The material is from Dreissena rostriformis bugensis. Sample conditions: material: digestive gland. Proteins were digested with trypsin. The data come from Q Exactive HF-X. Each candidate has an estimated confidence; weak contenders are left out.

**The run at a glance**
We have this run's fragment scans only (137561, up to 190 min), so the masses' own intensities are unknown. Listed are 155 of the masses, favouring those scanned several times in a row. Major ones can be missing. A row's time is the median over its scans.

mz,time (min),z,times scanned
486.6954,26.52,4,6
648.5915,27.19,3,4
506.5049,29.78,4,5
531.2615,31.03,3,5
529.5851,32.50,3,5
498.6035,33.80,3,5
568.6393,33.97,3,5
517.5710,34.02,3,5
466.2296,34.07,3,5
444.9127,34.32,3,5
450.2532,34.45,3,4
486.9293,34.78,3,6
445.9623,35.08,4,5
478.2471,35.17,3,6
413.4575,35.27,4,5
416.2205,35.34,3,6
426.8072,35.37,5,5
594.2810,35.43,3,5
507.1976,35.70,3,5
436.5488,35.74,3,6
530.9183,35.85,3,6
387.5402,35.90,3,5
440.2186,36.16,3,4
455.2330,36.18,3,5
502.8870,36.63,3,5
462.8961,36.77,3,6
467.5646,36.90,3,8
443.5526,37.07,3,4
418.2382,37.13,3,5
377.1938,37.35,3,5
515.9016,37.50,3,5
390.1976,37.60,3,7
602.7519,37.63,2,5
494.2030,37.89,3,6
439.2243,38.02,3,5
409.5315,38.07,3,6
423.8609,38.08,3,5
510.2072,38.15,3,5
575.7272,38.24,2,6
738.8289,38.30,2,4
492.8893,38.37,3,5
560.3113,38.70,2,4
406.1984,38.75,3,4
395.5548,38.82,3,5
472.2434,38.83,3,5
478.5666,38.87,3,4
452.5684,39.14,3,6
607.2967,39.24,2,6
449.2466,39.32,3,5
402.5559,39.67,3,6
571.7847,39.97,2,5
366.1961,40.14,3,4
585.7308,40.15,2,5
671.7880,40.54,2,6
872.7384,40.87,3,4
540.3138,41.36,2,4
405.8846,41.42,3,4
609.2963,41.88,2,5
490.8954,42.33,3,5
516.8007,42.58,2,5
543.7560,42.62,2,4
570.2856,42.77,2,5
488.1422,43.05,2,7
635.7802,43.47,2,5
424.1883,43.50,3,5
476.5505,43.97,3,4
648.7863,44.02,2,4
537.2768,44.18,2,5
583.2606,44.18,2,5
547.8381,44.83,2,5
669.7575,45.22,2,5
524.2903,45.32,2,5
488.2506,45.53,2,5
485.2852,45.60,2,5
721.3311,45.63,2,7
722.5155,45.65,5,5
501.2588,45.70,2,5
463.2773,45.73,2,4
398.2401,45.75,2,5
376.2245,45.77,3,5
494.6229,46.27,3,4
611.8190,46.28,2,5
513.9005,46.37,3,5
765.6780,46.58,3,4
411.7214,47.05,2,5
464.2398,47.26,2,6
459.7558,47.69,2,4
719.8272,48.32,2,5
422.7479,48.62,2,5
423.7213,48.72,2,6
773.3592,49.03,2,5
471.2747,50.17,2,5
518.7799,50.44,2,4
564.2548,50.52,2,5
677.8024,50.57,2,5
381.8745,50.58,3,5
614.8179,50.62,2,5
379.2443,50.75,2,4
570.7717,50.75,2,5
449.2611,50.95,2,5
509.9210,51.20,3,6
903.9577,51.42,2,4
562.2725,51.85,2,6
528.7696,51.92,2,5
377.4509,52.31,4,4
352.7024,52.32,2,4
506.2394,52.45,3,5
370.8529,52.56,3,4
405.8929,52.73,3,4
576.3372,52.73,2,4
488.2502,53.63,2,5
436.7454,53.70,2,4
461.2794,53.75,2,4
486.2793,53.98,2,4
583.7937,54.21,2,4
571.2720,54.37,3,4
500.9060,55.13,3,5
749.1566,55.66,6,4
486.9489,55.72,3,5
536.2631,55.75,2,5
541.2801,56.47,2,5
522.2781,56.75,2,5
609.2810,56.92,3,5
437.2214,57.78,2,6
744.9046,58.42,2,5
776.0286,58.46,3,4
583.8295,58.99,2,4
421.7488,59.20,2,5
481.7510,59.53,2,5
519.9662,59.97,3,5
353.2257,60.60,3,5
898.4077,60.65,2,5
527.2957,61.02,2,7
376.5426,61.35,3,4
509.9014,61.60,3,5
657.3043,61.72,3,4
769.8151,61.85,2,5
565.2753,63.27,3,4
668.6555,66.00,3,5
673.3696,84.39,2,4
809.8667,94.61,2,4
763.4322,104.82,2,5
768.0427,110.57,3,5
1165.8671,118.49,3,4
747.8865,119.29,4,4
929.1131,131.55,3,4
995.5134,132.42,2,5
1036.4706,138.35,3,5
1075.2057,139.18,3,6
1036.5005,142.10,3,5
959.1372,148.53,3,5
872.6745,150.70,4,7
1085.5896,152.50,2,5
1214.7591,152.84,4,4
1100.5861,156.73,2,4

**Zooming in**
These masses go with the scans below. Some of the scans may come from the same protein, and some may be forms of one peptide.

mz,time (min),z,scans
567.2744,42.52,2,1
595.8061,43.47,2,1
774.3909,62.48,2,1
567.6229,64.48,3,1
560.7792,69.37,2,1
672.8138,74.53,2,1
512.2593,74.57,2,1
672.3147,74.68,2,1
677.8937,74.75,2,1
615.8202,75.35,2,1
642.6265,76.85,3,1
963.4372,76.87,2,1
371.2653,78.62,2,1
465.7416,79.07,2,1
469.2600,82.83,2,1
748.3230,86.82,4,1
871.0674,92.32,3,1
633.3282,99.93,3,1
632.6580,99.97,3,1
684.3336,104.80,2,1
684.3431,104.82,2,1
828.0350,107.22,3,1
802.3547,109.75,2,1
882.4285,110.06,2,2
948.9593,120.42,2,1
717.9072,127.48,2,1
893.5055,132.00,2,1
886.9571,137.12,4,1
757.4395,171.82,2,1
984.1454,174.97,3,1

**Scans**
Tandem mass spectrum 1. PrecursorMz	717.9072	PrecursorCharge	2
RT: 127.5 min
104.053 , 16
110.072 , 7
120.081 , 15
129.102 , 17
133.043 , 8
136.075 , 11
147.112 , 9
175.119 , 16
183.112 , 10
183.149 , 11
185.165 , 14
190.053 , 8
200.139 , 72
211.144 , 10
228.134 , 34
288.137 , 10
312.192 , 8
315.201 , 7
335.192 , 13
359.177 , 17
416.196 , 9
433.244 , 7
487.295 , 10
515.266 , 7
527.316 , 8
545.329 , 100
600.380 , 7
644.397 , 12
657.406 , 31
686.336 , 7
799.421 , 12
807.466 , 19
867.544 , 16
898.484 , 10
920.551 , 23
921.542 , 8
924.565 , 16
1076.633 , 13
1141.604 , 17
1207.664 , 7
Interpreted peaks: 147.112 y1, 335.192 y3, 545.329 y5, 644.397 y6, 807.466 y7, 920.551 y8, 1076.633 y10, 1207.664 y11, 228.134 b2, 359.177 b3, 416.196 b4, 515.266 b5, 129.102 y1-H2O, 527.316 y5-H2O, 200.139 a2, 183.149 internal PL-CO, 211.144 internal PL, 288.137 internal MGV, 312.192 internal PLT, 433.244 internal GVIY, 104.053 immonium M, 136.075 immonium Y
Best candidate: NLMGVIYVPLTSK
Match confidence: 99%

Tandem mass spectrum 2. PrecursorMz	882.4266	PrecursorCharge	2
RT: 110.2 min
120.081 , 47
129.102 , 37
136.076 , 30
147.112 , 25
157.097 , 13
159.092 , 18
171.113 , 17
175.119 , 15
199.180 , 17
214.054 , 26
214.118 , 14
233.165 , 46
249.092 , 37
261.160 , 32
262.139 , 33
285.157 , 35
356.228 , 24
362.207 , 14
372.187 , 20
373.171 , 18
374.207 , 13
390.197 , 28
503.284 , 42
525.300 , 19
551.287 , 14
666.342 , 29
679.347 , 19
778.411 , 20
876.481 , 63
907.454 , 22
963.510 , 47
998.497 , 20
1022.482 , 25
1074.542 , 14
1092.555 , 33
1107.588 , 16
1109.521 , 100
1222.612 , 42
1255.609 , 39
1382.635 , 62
Interpreted peaks: 147.112 y1, 262.139 y2, 390.197 y3, 503.284 y4, 666.342 y5, 876.481 y7, 963.510 y8, 1092.555 y9, 1255.609 y10, 129.102 y1-H2O, 372.187 y3-H2O, 373.171 y3-NH3, 1074.542 y9-H2O, 374.207 internal PLY, 136.076 immonium Y
Best candidate: LYTMYESPLYLQDK
Match confidence: 99%

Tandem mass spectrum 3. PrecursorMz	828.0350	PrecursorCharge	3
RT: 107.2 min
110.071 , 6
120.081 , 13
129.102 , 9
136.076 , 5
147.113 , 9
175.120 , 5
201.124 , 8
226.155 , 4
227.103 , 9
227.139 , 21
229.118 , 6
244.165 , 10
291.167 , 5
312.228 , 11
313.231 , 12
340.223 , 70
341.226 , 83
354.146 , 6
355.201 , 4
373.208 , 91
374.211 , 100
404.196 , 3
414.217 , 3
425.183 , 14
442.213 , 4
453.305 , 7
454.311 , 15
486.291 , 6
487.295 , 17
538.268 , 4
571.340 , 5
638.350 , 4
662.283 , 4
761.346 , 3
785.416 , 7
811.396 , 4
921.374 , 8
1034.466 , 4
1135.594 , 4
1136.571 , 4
Interpreted peaks: 147.113 y1, 244.165 y2, 404.196 y3, 662.283 y5, 761.346 y6, 921.374 y7, 1034.466 y8, 442.213 b5, 129.102 y1-H2O, 226.155 y2-H2O, 227.139 y2-NH3, 414.217 a5, 120.081 immonium F
Best candidate: MGPGVFVDGC(cam)PTTQIC(cam)VEEC(cam)PK isolated at M+1
Match confidence: 90%

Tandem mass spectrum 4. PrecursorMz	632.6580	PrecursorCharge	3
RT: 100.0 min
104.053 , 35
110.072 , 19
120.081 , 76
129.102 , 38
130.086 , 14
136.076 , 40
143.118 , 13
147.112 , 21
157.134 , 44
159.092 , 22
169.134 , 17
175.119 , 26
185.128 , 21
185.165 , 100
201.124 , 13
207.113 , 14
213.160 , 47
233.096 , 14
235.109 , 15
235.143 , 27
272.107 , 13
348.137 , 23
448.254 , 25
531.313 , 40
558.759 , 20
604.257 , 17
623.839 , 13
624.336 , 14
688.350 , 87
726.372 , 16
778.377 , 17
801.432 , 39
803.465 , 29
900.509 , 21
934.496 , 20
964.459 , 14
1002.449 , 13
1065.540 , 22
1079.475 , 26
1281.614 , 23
Interpreted peaks: 147.112 y1, 531.313 y5, 934.496 y9, 1065.540 y10, 1281.614 y12, 726.372 y14(2+), 213.160 b2, 129.102 y1-H2O, 130.086 y1-NH3, 185.165 a2, 104.053 immonium M
Best candidate: IVMTGISEMM(ox)AGKPLSSK
Match confidence: 85%

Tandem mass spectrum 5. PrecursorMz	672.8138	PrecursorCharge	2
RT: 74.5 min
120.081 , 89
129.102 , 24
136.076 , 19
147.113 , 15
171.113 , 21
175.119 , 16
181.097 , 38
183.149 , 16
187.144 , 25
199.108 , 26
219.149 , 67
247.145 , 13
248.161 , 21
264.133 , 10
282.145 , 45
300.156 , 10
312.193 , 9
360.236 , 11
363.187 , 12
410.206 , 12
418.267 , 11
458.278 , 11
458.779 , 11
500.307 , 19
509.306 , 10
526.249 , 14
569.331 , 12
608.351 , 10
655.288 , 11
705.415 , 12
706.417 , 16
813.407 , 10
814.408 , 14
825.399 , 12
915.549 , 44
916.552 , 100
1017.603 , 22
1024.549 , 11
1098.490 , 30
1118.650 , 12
Interpreted peaks: 175.119 y1, 187.144 a2, 120.081 immonium F, 136.076 immonium Y
Best candidate: TLDGAEYTFNGR isolated at M+1
Match confidence: 30%
Also possible: KSM(ox)KC(cam)VAC(cam)DTK isolated at M+1 - 5%
The evidence is split between these peptides.

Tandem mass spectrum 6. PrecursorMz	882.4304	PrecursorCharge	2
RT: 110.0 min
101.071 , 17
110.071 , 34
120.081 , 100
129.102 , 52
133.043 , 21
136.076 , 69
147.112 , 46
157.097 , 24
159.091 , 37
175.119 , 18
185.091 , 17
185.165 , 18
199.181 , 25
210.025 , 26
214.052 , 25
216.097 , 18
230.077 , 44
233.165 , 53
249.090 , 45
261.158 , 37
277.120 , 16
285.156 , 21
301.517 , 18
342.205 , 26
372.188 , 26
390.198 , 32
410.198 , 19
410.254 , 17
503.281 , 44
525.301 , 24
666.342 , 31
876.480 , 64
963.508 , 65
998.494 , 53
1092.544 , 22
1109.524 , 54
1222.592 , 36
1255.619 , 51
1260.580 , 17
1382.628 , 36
Same precursor as scan 2 and at about the same time. Shared peaks include scan 2's y1, y3, y4, y5, y7, y8, y9 and y10.
Interpreted peaks: 147.112 y1, 390.198 y3, 503.281 y4, 666.342 y5, 876.480 y7, 963.508 y8, 1092.544 y9, 1255.619 y10, 129.102 y1-H2O, 372.188 y3-H2O, 101.071 immonium Q, 136.076 immonium Y
Best candidate: LYTMYESPLYLQDK
Match confidence: 99%

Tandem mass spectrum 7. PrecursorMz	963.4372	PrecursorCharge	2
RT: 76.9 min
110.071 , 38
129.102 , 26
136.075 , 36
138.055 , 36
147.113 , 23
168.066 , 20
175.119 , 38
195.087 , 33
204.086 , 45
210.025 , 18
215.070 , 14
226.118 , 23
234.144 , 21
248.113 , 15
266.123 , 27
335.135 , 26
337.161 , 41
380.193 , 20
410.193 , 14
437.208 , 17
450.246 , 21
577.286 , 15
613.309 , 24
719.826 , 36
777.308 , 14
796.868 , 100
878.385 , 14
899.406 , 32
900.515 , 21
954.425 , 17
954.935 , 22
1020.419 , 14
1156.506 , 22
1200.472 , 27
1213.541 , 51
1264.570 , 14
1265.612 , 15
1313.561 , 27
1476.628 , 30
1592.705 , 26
Interpreted peaks: 175.119 y1, 1200.472 y10, 1313.561 y11, 1476.628 y12, 195.087 b2, 266.123 b3, 337.161 b4, 450.246 b5, 613.309 b6, 1264.570 b11, 248.113 b3-H2O, 954.425 precursor-H2O(2+), 110.071 immonium H, 136.075 immonium Y, 954.935 precursor-H2O(2+) iso1
Best candidate: HGAAIYIYTC(cam)NSPMGDR
Match confidence: 99%

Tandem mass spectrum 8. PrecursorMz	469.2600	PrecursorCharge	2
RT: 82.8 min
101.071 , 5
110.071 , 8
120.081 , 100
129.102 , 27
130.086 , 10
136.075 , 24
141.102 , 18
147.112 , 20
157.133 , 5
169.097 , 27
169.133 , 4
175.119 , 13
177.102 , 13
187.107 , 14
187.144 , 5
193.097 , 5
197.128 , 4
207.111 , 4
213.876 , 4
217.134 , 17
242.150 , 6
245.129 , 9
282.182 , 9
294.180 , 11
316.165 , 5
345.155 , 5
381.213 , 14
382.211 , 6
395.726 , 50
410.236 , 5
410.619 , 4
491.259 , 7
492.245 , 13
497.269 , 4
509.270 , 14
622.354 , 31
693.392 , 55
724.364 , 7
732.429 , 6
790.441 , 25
Interpreted peaks: 147.112 y1, 294.180 y2, 381.213 y3, 509.270 y4, 622.354 y5, 693.392 y6, 790.441 y7, 395.726 y7(2+), 245.129 b2, 316.165 b3, 129.102 y1-H2O, 130.086 y1-NH3, 491.259 y4-H2O, 492.245 y4-NH3, 217.134 a2, 141.102 internal PA-CO, 169.097 internal PA, 242.150 internal IQ, 282.182 internal PAI, 410.236 internal PAIQ, 497.269 internal PAIQS, 101.071 immonium Q, 120.081 immonium F
Best candidate: FPAIQSFK
Match confidence: 99%

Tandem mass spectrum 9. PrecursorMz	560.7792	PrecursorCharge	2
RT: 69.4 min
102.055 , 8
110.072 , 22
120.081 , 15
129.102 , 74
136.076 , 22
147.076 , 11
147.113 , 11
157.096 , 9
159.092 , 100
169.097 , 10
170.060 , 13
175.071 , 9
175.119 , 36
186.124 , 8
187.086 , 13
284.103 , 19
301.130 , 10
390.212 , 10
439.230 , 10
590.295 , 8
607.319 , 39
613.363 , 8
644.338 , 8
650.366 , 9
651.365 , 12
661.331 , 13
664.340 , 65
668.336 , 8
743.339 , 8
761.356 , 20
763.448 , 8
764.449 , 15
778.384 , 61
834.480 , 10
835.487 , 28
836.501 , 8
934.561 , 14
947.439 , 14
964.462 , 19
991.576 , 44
Interpreted peaks: 175.119 y1, 439.230 y3, 607.319 y5, 664.340 y6, 778.384 y7, 964.462 y8, 157.096 b2, 590.295 y5-NH3, 761.356 y7-NH3, 947.439 y8-NH3, 129.102 a2, 169.097 internal PA, 301.130 internal WN, 136.076 immonium Y, 159.092 immonium W
Best candidate: GVWNGPATYR
Match confidence: 99%

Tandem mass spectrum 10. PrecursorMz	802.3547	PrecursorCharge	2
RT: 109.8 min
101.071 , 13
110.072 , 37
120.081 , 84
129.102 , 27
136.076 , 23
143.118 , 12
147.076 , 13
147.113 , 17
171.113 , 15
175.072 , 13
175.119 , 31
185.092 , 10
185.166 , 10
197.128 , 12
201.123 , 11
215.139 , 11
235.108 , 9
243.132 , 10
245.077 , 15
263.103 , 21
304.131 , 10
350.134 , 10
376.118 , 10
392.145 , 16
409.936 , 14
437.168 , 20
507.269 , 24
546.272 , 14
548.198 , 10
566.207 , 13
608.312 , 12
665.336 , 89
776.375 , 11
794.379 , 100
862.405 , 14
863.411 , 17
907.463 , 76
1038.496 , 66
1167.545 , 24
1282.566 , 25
Interpreted peaks: 175.119 y1, 507.269 y4, 608.312 y5, 665.336 y6, 794.379 y7, 907.463 y8, 1038.496 y9, 1282.566 y11, 175.072 b2, 566.207 b5, 776.375 y7-H2O, 304.131 b3-H2O, 548.198 b5-H2O, 147.076 a2, 215.139 internal IE-CO, 235.108 internal SF, 243.132 internal IE, 245.077 internal ED, 376.118 internal EDM, 392.145 internal FED, 101.071 immonium Q, 120.081 immonium F
Best candidate: SSFEDMIEGTGFQR
Match confidence: 50%
Also possible: SSFDEMIEGTGFQR - 45%
These differ by one swap of neighbours.

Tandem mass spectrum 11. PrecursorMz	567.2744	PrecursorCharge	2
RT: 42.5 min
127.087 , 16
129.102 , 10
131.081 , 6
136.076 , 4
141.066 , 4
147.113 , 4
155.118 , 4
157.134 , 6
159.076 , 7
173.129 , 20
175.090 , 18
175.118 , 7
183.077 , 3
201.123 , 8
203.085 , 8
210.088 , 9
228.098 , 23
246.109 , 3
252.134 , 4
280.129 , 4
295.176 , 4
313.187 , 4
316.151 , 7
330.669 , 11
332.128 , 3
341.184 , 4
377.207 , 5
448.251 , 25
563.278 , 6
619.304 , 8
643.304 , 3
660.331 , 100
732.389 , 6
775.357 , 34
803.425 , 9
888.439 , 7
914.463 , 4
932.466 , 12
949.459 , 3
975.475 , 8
Interpreted peaks: 147.113 y1, 888.439 y8, 975.475 y9, 159.076 b2, 246.109 b3, 129.102 y1-H2O, 313.187 y3-H2O, 643.304 y6-H2O, 141.066 b2-H2O, 228.098 b3-H2O, 131.081 a2
Best candidate: TGSVQENSSPK
Match confidence: 65%
Probably co-isolated: AMEALNQTEK, charge 2, m/z 567.77; its peaks: 203.085 b2, 332.128 b3, 619.304 y5, 732.389 y6, 803.425 y7, 932.466 y8

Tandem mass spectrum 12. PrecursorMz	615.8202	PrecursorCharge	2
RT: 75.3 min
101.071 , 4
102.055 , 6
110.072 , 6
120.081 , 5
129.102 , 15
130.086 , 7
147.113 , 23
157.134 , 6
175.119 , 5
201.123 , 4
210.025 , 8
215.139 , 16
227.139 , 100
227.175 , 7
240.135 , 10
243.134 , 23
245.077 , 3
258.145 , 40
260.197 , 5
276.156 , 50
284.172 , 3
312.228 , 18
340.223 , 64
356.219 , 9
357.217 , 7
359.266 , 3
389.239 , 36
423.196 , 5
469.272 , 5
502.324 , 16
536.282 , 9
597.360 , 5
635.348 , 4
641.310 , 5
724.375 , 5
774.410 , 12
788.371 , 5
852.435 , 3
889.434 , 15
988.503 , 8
Interpreted peaks: no assignments
Best candidate: none found

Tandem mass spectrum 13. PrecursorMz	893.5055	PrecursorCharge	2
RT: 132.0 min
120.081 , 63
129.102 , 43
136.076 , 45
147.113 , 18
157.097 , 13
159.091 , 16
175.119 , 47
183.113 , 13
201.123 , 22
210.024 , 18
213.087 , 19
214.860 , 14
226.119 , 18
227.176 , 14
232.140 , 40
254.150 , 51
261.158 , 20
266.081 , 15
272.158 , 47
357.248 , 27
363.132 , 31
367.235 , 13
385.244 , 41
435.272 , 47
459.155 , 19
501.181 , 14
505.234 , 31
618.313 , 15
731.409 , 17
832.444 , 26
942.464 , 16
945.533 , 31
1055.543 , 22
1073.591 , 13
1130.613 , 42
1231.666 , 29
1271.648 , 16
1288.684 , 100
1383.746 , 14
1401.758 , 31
Interpreted peaks: 175.119 y1, 232.140 y2, 505.234 y5, 618.313 y6, 731.409 y7, 832.444 y8, 945.533 y9, 1073.591 y10, 1130.613 y11, 1231.666 y12, 1288.684 y13, 1401.758 y14, 201.123 b2, 272.158 b3, 385.244 b4, 1271.648 y13-NH3, 1383.746 y14-H2O, 183.113 b2-H2O, 254.150 b3-H2O, 367.235 b4-H2O, 357.248 a4, 227.176 internal LL
Best candidate: LSALLGTGQLTLITGDGR
Match confidence: 99%

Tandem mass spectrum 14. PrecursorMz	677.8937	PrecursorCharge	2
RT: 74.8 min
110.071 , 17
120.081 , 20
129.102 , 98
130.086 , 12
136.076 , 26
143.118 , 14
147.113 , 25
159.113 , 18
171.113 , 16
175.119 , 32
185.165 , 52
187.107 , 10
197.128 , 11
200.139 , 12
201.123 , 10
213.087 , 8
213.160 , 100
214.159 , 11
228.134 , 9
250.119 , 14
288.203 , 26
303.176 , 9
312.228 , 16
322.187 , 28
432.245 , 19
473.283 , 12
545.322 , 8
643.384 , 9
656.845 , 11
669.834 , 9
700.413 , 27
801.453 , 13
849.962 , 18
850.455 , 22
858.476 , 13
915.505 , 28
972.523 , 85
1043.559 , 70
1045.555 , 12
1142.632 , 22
Interpreted peaks: 175.119 y1, 303.176 y3, 473.283 y5, 643.384 y7, 700.413 y8, 801.453 y9, 858.476 y10, 915.505 y11, 972.523 y12, 1043.559 y13, 1142.632 y14, 213.160 b2, 312.228 b3, 185.165 a2, 143.118 internal VA-CO, 171.113 internal VA, 228.134 internal VAG
Best candidate: VLVAGGGTGGLAVGAR
Match confidence: 99%

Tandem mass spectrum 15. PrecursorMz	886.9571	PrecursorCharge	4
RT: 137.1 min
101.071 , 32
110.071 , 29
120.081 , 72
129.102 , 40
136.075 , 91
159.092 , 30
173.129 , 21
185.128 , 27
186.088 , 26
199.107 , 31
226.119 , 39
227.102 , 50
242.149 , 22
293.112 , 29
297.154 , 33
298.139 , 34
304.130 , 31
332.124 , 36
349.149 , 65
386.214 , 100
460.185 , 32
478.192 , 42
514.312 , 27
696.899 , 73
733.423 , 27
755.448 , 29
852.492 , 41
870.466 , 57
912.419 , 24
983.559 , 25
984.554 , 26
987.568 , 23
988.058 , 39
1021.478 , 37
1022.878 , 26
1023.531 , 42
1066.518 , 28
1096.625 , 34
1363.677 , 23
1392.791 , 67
Interpreted peaks: 386.214 y4, 514.312 y5, 755.448 y7, 870.466 y8, 983.559 y9, 1392.791 y13, 696.899 y13(2+), 852.492 y16(2+), 987.568 y20(2+), 1022.878 y30(3+), 186.088 b2, 349.149 b3, 478.192 b4, 1096.625 y22-H2O(2+), 332.124 b3-NH3, 460.185 b4-H2O, 912.419 b18-NH3(2+), 101.071 a1, 185.128 internal AI, 199.107 internal PT, 226.119 internal PQ, 227.102 internal EP, 242.149 internal QL, 293.112 internal YE, 297.154 internal PQA, 298.139 internal PEA, 110.071 immonium H, 136.075 immonium Y, 984.554 y9 iso1
Best candidate: QGYEPEAPYDAIHVGAAAPTLPQALIDQLKPGGR isolated at M+1
Match confidence: 90%

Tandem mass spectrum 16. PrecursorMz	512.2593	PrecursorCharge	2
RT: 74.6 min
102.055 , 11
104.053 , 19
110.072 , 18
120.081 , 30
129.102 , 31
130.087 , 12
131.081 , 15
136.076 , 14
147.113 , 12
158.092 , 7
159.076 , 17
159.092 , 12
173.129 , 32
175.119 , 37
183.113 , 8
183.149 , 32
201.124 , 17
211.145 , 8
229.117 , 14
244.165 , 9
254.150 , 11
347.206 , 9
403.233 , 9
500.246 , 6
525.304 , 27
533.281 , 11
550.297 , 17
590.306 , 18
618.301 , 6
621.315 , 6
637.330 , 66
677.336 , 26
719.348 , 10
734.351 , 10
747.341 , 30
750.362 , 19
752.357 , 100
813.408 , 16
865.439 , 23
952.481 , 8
Interpreted peaks: 175.119 y1, 403.233 y3, 550.297 y4, 637.330 y5, 752.357 y6, 865.439 y7, 952.481 y8, 159.076 b2, 158.092 y1-NH3, 533.281 y4-NH3, 734.351 y6-H2O, 254.150 b3-H2O, 131.081 a2, 244.165 a3, 173.129 internal SI-CO, 183.113 internal SI-H2O, 201.124 internal SI, 229.117 internal ID, 102.055 immonium E, 120.081 immonium F
Best candidate: ASIDSFVER
Match confidence: 99%
Probably co-isolated: QRFEGELSGWTAR, charge 3, m/z 512.92; its peaks: 347.206 y3, 590.306 y5, 618.301 b5, 677.336 y6, 747.341 b6

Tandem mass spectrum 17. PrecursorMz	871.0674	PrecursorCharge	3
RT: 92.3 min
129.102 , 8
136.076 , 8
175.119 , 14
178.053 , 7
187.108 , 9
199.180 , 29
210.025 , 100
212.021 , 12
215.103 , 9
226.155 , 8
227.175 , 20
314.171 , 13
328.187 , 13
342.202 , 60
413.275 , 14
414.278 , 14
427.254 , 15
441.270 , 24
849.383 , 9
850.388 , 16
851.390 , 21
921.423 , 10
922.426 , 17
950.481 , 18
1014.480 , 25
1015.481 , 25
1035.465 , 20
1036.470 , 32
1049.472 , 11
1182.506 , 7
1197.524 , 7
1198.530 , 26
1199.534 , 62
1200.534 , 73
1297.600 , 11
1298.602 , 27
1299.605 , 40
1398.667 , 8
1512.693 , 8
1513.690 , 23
Interpreted peaks: 1049.472 y8, 129.102 y1-H2O, 1200.534 b12-H2O
Best candidate: MGPGVFVDGC(cam)PTTQIC(cam)VEEC(cam)PKK isolated at M+2
Match confidence: 55%

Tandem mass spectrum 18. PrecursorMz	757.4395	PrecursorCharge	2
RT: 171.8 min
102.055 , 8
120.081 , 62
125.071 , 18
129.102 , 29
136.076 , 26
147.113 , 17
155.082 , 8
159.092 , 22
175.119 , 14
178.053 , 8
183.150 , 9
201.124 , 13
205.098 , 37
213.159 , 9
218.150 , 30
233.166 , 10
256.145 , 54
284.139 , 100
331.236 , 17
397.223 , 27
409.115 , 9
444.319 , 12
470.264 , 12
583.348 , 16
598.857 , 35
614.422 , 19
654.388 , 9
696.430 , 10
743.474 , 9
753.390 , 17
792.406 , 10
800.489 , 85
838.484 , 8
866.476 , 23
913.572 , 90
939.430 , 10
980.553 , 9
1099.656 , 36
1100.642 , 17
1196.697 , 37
Interpreted peaks: 147.113 y1, 218.150 y2, 331.236 y3, 444.319 y4, 614.422 y6, 743.474 y7, 800.489 y8, 913.572 y9, 1099.656 y10, 1196.697 y11, 598.857 y11(2+), 205.098 b2, 129.102 y1-H2O, 201.124 y2-NH3, 397.223 b4-H2O, 256.145 internal PW-CO, 284.139 internal PW, 102.055 immonium E, 120.081 immonium F, 159.092 immonium W
Best candidate: FGLPWLGEGLLIAK
Match confidence: 99%

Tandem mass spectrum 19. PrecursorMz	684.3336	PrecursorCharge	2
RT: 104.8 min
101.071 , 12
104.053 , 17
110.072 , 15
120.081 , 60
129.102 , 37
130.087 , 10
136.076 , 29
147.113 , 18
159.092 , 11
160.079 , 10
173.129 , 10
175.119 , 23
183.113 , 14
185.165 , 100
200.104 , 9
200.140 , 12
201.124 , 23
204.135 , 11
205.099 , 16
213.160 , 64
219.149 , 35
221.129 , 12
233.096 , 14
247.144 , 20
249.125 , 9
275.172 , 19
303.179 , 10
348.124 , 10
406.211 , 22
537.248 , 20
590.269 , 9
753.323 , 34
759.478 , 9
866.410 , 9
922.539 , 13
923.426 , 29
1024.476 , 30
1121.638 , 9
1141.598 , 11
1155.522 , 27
Relative to scan 4, this peptide measures about 528.30 Da lighter. The peaks in common include scan 4's b2 and y1. Moved by the same mass: scan 4's y10 to 537.248 (y5 here), y12 to 753.323 (y7 here).
Interpreted peaks: 147.113 y1, 204.135 y2, 275.172 y3, 406.211 y4, 537.248 y5, 753.323 y7, 866.410 y8, 923.426 y9, 1024.476 y10, 1155.522 y11, 213.160 b2, 129.102 y1-H2O, 130.087 y1-NH3, 185.165 a2, 173.129 internal IS-CO, 183.113 internal IS-H2O, 201.124 internal IS, 205.099 internal MT-CO, 233.096 internal MT, 348.124 internal SEM, 104.053 immonium M
Best candidate: IVMTGISEMMAGK
Match confidence: 90%

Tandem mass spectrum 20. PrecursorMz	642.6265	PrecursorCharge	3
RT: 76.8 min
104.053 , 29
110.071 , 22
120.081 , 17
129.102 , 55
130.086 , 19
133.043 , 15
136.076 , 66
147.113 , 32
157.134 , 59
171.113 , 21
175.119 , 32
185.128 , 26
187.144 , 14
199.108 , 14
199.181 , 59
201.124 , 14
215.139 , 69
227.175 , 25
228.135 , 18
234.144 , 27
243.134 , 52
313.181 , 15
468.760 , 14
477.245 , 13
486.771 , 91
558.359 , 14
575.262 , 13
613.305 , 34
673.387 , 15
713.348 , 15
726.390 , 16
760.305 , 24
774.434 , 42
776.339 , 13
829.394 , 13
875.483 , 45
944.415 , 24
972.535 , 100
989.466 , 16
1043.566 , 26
Interpreted peaks: 175.119 y1, 575.262 y5, 776.339 y7, 613.305 b6, 726.390 b7, 104.053 immonium M, 110.071 immonium H, 133.043 immonium C(cam), 136.076 immonium Y
Best candidate: HGAAIYIYTC(cam)NSPMGDR
Match confidence: 90%

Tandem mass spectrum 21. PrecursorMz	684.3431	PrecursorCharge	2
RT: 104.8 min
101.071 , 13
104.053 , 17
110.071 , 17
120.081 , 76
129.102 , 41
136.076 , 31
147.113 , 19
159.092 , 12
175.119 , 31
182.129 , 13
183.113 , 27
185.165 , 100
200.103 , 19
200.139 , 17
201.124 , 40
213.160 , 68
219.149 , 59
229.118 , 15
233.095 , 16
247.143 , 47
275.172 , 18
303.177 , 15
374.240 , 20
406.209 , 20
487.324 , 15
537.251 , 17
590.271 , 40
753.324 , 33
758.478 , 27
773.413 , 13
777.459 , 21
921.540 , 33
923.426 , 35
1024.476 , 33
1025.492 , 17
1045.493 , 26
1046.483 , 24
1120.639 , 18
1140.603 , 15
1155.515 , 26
Same precursor as scan 19 and at about the same time. The peaks in common include scan 19's y1, y3, y4, y5, y7, y9, y10 and y11.
Interpreted peaks: 147.113 y1, 275.172 y3, 406.209 y4, 537.251 y5, 753.324 y7, 923.426 y9, 1024.476 y10, 1155.515 y11, 213.160 b2, 129.102 y1-H2O, 185.165 a2, 104.053 immonium M
Best candidate: IVMTGISEMMAGK
Match confidence: 99%

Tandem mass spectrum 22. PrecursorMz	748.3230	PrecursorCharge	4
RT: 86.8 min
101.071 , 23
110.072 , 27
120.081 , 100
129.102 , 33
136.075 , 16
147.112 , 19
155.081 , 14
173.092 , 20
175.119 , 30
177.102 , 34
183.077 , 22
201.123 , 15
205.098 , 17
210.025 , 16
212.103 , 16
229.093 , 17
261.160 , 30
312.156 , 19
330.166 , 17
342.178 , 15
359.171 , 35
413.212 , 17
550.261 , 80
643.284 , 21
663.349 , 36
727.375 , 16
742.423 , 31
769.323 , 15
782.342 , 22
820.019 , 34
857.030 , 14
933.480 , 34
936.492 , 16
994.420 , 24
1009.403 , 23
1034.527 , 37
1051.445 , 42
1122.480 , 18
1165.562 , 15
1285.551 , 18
Interpreted peaks: 147.112 y1, 782.342 y6, 994.420 y8, 1051.445 y9, 1285.551 y11, 643.284 y11(2+), 820.019 y22(3+), 129.102 y1-H2O, 183.077 b2-H2O, 173.092 a2, 212.103 internal PGG, 101.071 immonium Q, 110.072 immonium H, 120.081 immonium F
Best candidate: EAGFQPGGC(cam)TLHSMMTPHGPDAQC(cam)FEK
Match confidence: 60%

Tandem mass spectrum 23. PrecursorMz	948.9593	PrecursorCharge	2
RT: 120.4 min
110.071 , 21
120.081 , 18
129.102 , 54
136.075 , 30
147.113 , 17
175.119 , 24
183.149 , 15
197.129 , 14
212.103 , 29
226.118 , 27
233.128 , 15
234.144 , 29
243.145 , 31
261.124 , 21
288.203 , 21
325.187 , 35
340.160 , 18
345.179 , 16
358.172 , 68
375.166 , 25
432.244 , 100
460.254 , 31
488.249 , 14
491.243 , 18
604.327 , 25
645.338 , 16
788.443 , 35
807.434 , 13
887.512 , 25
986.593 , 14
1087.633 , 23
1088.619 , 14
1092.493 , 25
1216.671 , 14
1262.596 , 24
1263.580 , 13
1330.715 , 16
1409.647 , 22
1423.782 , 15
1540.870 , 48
Interpreted peaks: 147.113 y1, 234.144 y2, 432.244 y4, 1092.493 y10, 1262.596 y12, 1409.647 y13, 261.124 b2, 375.166 b3, 488.249 b4, 129.102 y1-H2O, 233.128 a2, 460.254 a4, 325.187 internal PNI, 120.081 immonium F, 136.075 immonium Y
Best candidate: YPNIFGIGDC(cam)TNIPTSK
Match confidence: 99%

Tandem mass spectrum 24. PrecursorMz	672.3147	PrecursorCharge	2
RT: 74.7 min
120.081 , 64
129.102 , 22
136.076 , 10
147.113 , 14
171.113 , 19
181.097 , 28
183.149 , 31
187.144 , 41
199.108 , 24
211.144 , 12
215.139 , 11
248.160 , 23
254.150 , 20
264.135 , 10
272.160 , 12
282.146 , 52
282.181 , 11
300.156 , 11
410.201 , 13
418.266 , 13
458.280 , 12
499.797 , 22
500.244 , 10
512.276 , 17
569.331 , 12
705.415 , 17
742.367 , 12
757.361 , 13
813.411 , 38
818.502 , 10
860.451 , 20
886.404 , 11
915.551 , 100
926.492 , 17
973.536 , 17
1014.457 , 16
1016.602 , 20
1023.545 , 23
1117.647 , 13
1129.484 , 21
Interpreted peaks: 757.361 y6, 886.404 y7, 1014.457 y9, 1129.484 y10, 215.139 b2, 187.144 a2, 120.081 immonium F, 136.076 immonium Y
Best candidate: TLDGAEYTFNGR
Match confidence: 90%
Probably co-isolated: GDFPIALEHDTK, charge 2, m/z 671.83; its peaks: 147.113 y1, 248.160 y2, 500.244 y4, 742.367 y6, 813.411 y7, 926.492 y8, 1023.545 y9

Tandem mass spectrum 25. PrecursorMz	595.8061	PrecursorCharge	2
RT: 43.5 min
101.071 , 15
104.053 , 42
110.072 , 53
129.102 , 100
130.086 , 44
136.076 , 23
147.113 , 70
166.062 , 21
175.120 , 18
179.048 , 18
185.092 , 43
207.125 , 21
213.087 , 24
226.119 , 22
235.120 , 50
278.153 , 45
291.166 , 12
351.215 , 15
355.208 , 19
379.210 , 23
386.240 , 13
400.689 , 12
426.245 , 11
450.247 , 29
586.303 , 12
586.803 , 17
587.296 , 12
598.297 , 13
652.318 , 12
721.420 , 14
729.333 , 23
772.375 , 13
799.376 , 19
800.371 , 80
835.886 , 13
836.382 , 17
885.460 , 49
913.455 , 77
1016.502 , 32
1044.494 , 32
Interpreted peaks: 147.113 y1, 278.153 y2, 598.297 b5, 729.333 b6, 800.371 b7, 400.689 b7(2+), 913.455 b8, 1044.494 b9, 129.102 y1-H2O, 130.086 y1-NH3, 355.208 a3, 772.375 a7, 885.460 a8, 1016.502 a9, 586.803 precursor-H2O(2+), 587.296 precursor-NH3(2+), 101.071 immonium Q, 104.053 immonium M
Best candidate: RPEQSMALMK
Match confidence: 99%

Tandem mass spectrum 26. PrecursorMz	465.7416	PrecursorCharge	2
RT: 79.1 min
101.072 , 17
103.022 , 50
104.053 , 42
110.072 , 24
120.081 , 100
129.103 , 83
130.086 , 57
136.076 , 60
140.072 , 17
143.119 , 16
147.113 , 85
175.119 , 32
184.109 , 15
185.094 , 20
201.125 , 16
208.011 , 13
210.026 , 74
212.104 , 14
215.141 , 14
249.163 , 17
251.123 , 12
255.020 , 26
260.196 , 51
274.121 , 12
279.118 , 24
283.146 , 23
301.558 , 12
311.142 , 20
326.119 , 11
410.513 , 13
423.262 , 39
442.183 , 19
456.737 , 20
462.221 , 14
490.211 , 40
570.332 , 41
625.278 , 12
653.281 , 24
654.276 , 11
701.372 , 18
Interpreted peaks: 147.113 y1, 260.196 y2, 423.262 y3, 570.332 y4, 701.372 y5, 129.103 y1-H2O, 130.086 y1-NH3, 212.104 b2-H2O, 490.211 b4-H2O, 653.281 b5-H2O, 101.072 a1, 456.737 precursor-H2O(2+), 251.123 internal MF-CO, 279.118 internal MF, 283.146 internal FY-CO, 311.142 internal FY, 442.183 internal MFY, 104.053 immonium M, 120.081 immonium F, 136.076 immonium Y
Best candidate: QTMFYLK
Match confidence: 95%

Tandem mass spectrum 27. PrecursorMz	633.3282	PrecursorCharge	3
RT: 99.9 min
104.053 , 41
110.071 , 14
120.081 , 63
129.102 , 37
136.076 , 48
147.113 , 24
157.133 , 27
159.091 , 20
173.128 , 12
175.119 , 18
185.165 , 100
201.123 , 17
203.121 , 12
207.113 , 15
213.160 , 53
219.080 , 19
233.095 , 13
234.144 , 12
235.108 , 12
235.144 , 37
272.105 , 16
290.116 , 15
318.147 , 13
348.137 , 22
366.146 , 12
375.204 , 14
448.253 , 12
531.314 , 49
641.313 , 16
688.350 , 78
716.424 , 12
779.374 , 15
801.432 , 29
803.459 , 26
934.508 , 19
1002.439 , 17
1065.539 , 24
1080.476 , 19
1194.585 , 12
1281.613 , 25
Interpreted peaks: 147.113 y1, 234.144 y2, 531.314 y5, 716.424 y7, 934.508 y9, 1065.539 y10, 1194.585 y11, 1281.613 y12, 641.313 y12(2+), 213.160 b2, 129.102 y1-H2O, 185.165 a2, 272.105 internal MTG-H2O, 290.116 internal MTG, 104.053 immonium M
Best candidate: IVMTGISEMM(ox)AGKPLSSK isolated at M+2
Match confidence: 95%

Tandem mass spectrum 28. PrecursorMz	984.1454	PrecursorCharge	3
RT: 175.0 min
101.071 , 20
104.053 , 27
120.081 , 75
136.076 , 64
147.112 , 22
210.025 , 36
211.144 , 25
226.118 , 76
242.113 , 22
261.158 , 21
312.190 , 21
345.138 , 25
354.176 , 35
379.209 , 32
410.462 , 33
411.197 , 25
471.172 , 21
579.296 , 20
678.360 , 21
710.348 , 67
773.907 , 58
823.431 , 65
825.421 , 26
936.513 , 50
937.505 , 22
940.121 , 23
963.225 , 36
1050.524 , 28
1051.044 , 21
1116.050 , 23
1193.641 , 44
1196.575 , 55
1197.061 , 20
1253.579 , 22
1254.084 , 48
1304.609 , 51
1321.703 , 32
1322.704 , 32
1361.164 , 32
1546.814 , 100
Interpreted peaks: 379.209 y3, 710.348 y6, 823.431 y7, 936.513 y8, 1193.641 y11, 1321.703 y12, 1546.814 y14, 773.907 y14(2+), 471.172 b3, 226.118 internal PQ, 261.158 internal FL, 354.176 internal PQQ, 411.197 internal PQQG, 101.071 immonium Q, 120.081 immonium F, 136.076 immonium Y, 1322.704 y12 iso1
Best candidate: C(cam)FYSSDGDFLIVPQQGSLLITTEFGR
Match confidence: 90%

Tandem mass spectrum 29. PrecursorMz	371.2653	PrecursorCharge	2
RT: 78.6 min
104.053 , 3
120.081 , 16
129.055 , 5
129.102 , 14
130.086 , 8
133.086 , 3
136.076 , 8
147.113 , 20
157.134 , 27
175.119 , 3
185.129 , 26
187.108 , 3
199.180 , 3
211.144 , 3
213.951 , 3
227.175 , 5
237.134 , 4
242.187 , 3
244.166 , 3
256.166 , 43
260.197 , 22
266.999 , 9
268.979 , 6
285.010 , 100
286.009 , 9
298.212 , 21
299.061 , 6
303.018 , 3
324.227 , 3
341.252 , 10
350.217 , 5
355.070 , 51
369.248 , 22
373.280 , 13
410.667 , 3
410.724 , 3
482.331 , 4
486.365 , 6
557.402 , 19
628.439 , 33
Interpreted peaks: 147.113 y1, 260.197 y2, 373.280 y3, 486.365 y4, 557.402 y5, 628.439 y6, 185.129 b2, 256.166 b3, 369.248 b4, 482.331 b5, 129.102 y1-H2O, 130.086 y1-NH3, 242.187 y2-H2O, 157.134 a2, 341.252 a4, 199.180 internal LL-CO, 227.175 internal LL, 298.212 internal ALL
Best candidate: LAALLLK
Match confidence: 80%
Also possible: IAIALIK - 5%
The evidence is split between these peptides.

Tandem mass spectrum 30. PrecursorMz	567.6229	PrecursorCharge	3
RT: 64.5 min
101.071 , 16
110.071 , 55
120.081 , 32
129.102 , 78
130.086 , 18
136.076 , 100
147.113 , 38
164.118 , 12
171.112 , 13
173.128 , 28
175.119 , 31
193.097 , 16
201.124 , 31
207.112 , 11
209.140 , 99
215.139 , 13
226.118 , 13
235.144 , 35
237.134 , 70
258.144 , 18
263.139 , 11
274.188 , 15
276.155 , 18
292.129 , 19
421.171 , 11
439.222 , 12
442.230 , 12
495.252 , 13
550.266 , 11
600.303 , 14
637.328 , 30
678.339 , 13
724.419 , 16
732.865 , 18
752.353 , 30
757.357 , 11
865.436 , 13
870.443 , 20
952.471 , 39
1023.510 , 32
Compared with scan 16, the neutral mass is about 677.34 Da heavier. Shared peaks include that scan's y1, y5, y6, y7 and y8.
Interpreted peaks: 175.119 y1, 637.328 y5, 752.353 y6, 865.436 y7, 952.471 y8, 1023.510 y9, 732.865 y13(2+), 237.134 b2, 550.266 b5, 209.140 a2, 173.128 internal SI-CO, 201.124 internal SI, 442.230 internal PTDK, 110.071 immonium H, 120.081 immonium F
Best candidate: HVPTDKASIDSFVER
Match confidence: 99%

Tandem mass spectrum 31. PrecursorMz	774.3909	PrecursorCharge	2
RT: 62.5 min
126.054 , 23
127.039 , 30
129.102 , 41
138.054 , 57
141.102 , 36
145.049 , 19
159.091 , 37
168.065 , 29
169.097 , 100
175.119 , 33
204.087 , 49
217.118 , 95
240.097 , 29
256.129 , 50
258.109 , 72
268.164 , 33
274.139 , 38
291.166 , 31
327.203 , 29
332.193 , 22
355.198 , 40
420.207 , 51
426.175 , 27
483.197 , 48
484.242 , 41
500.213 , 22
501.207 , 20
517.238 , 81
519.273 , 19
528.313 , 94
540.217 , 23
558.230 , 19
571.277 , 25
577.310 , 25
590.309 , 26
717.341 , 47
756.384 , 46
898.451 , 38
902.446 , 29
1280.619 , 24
Interpreted peaks: 332.193 y3, 528.313 y5, 1280.619 y12, 169.097 b2, 268.164 b3, 355.198 b4, 129.102 y1-H2O, 717.341 y14-NH3(2+), 141.102 a2, 327.203 a4
Best candidate: PAVSTTNAYDPVGQK
Match confidence: 70%

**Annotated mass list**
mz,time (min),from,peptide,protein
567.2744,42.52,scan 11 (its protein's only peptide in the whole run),TGSVQENSSPK (uncertain),"SCY1-like protein 2 (A0A9D4F6T3), if the peptide is right (rests on one peptide)"
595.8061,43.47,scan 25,RPEQSMALMK,"Sulfide:quinone oxidoreductase, mitochondrial (A0A9D4L8D2)"
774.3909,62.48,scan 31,PAVSTTNAYDPVGQK (uncertain),"Mucin-like protein (A0A9D3Y1T6), if the peptide is right"
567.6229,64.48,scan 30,HVPTDKASIDSFVER,Uncharacterized protein (A0A9D4BI99)
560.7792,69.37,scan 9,GVWNGPATYR,"Sulfide:quinone oxidoreductase, mitochondrial (A0A9D4L8D2)"
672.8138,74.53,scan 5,TLDGAEYTFNGR isolated at M+1 (only a guess),"Mucin-like protein (A0A9D3Y1T6), if the peptide is right"
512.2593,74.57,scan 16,ASIDSFVER,Uncharacterized protein (A0A9D4BI99)
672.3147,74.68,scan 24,TLDGAEYTFNGR,Mucin-like protein (A0A9D3Y1T6)
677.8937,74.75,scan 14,VLVAGGGTGGLAVGAR,"Sulfide:quinone oxidoreductase, mitochondrial (A0A9D4L8D2)"
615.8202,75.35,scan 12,unassigned,-
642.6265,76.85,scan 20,HGAAIYIYTC(cam)NSPMGDR,"Homogentisate 1,2-dioxygenase (A0A9D4CKA8)"
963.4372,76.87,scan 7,HGAAIYIYTC(cam)NSPMGDR,"Homogentisate 1,2-dioxygenase (A0A9D4CKA8)"
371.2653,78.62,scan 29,LAALLLK (uncertain),-
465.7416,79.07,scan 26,QTMFYLK,"Sulfide:quinone oxidoreductase, mitochondrial (A0A9D4L8D2)"
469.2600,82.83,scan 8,FPAIQSFK,"Sulfide:quinone oxidoreductase, mitochondrial (A0A9D4L8D2)"
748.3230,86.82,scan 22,EAGFQPGGC(cam)TLHSMMTPHGPDAQC(cam)FEK (uncertain),"Homogentisate 1,2-dioxygenase (A0A9D4CKA8), if the peptide is right"
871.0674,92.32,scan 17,MGPGVFVDGC(cam)PTTQIC(cam)VEEC(cam)PKK isolated at M+2 (uncertain),"Choline transporter-like protein (A0A9D4F5J5), if the peptide is right"
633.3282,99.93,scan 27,IVMTGISEMM(ox)AGKPLSSK isolated at M+2,"Sulfide:quinone oxidoreductase, mitochondrial (A0A9D4L8D2)"
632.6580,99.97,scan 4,IVMTGISEMM(ox)AGKPLSSK,"Sulfide:quinone oxidoreductase, mitochondrial (A0A9D4L8D2)"
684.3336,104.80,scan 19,IVMTGISEMMAGK,"Sulfide:quinone oxidoreductase, mitochondrial (A0A9D4L8D2)"
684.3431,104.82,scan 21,IVMTGISEMMAGK,"Sulfide:quinone oxidoreductase, mitochondrial (A0A9D4L8D2)"
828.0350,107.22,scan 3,MGPGVFVDGC(cam)PTTQIC(cam)VEEC(cam)PK isolated at M+1,Choline transporter-like protein (A0A9D4F5J5)
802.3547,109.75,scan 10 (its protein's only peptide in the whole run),SSFEDMIEGTGFQR (uncertain),"2-oxoglutarate dehydrogenase E1 component/KDG C-terminal domain-containing protein (A0A9D4LPZ9), if the peptide is right (rests on one peptide)"
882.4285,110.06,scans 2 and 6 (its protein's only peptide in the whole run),LYTMYESPLYLQDK,Palmitoyl-protein thioesterase 1 (A0A9D3YGQ0) (rests on one peptide)
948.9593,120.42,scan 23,YPNIFGIGDC(cam)TNIPTSK,"Sulfide:quinone oxidoreductase, mitochondrial (A0A9D4L8D2)"
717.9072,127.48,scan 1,NLMGVIYVPLTSK,Protein-L-isoaspartate O-methyltransferase (A0A9D4L5F6)
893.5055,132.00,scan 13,LSALLGTGQLTLITGDGR,Protein-L-isoaspartate O-methyltransferase (A0A9D4L5F6)
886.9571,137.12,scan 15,QGYEPEAPYDAIHVGAAAPTLPQALIDQLKPGGR isolated at M+1,Protein-L-isoaspartate O-methyltransferase (A0A9D4L5F6)
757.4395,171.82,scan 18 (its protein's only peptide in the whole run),FGLPWLGEGLLIAK,Cytochrome P450 (A0A9D4CVA4) (rests on one peptide)
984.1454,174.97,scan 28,C(cam)FYSSDGDFLIVPQQGSLLITTEFGR,"Homogentisate 1,2-dioxygenase (A0A9D4CKA8)"

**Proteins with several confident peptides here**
- Scans 1, 13 and 15: 3 peptides of Protein-L-isoaspartate O-methyltransferase (DPMN_094080, A0A9D4L5F6, Dreissena polymorpha). These scans cover residues 129-180 and 209-221 of its 233 residues.
- Scans 4, 8, 9, 14, 19, 21, 23, 25, 26 and 27: 8 peptides of Sulfide:quinone oxidoreductase, mitochondrial (DPMN_095650, A0A9D4L8D2, Dreissena polymorpha). These scans cover residues 30-45, 79-88, 164-171, 315-331, 342-359, 399-405 and 420-429 of its 438 residues.
- Scans 7, 20 and 28: 2 peptides of Homogentisate 1,2-dioxygenase (DPMN_052066, A0A9D4CKA8, Dreissena polymorpha). These scans cover residues 54-96 of its 337 residues. Scan 22 may belong here too.
- Scans 16 and 30: 2 peptides of Uncharacterized protein (DPMN_084086, A0A9D4BI99, Dreissena polymorpha). These scans cover residues 156-170 of its 233 residues.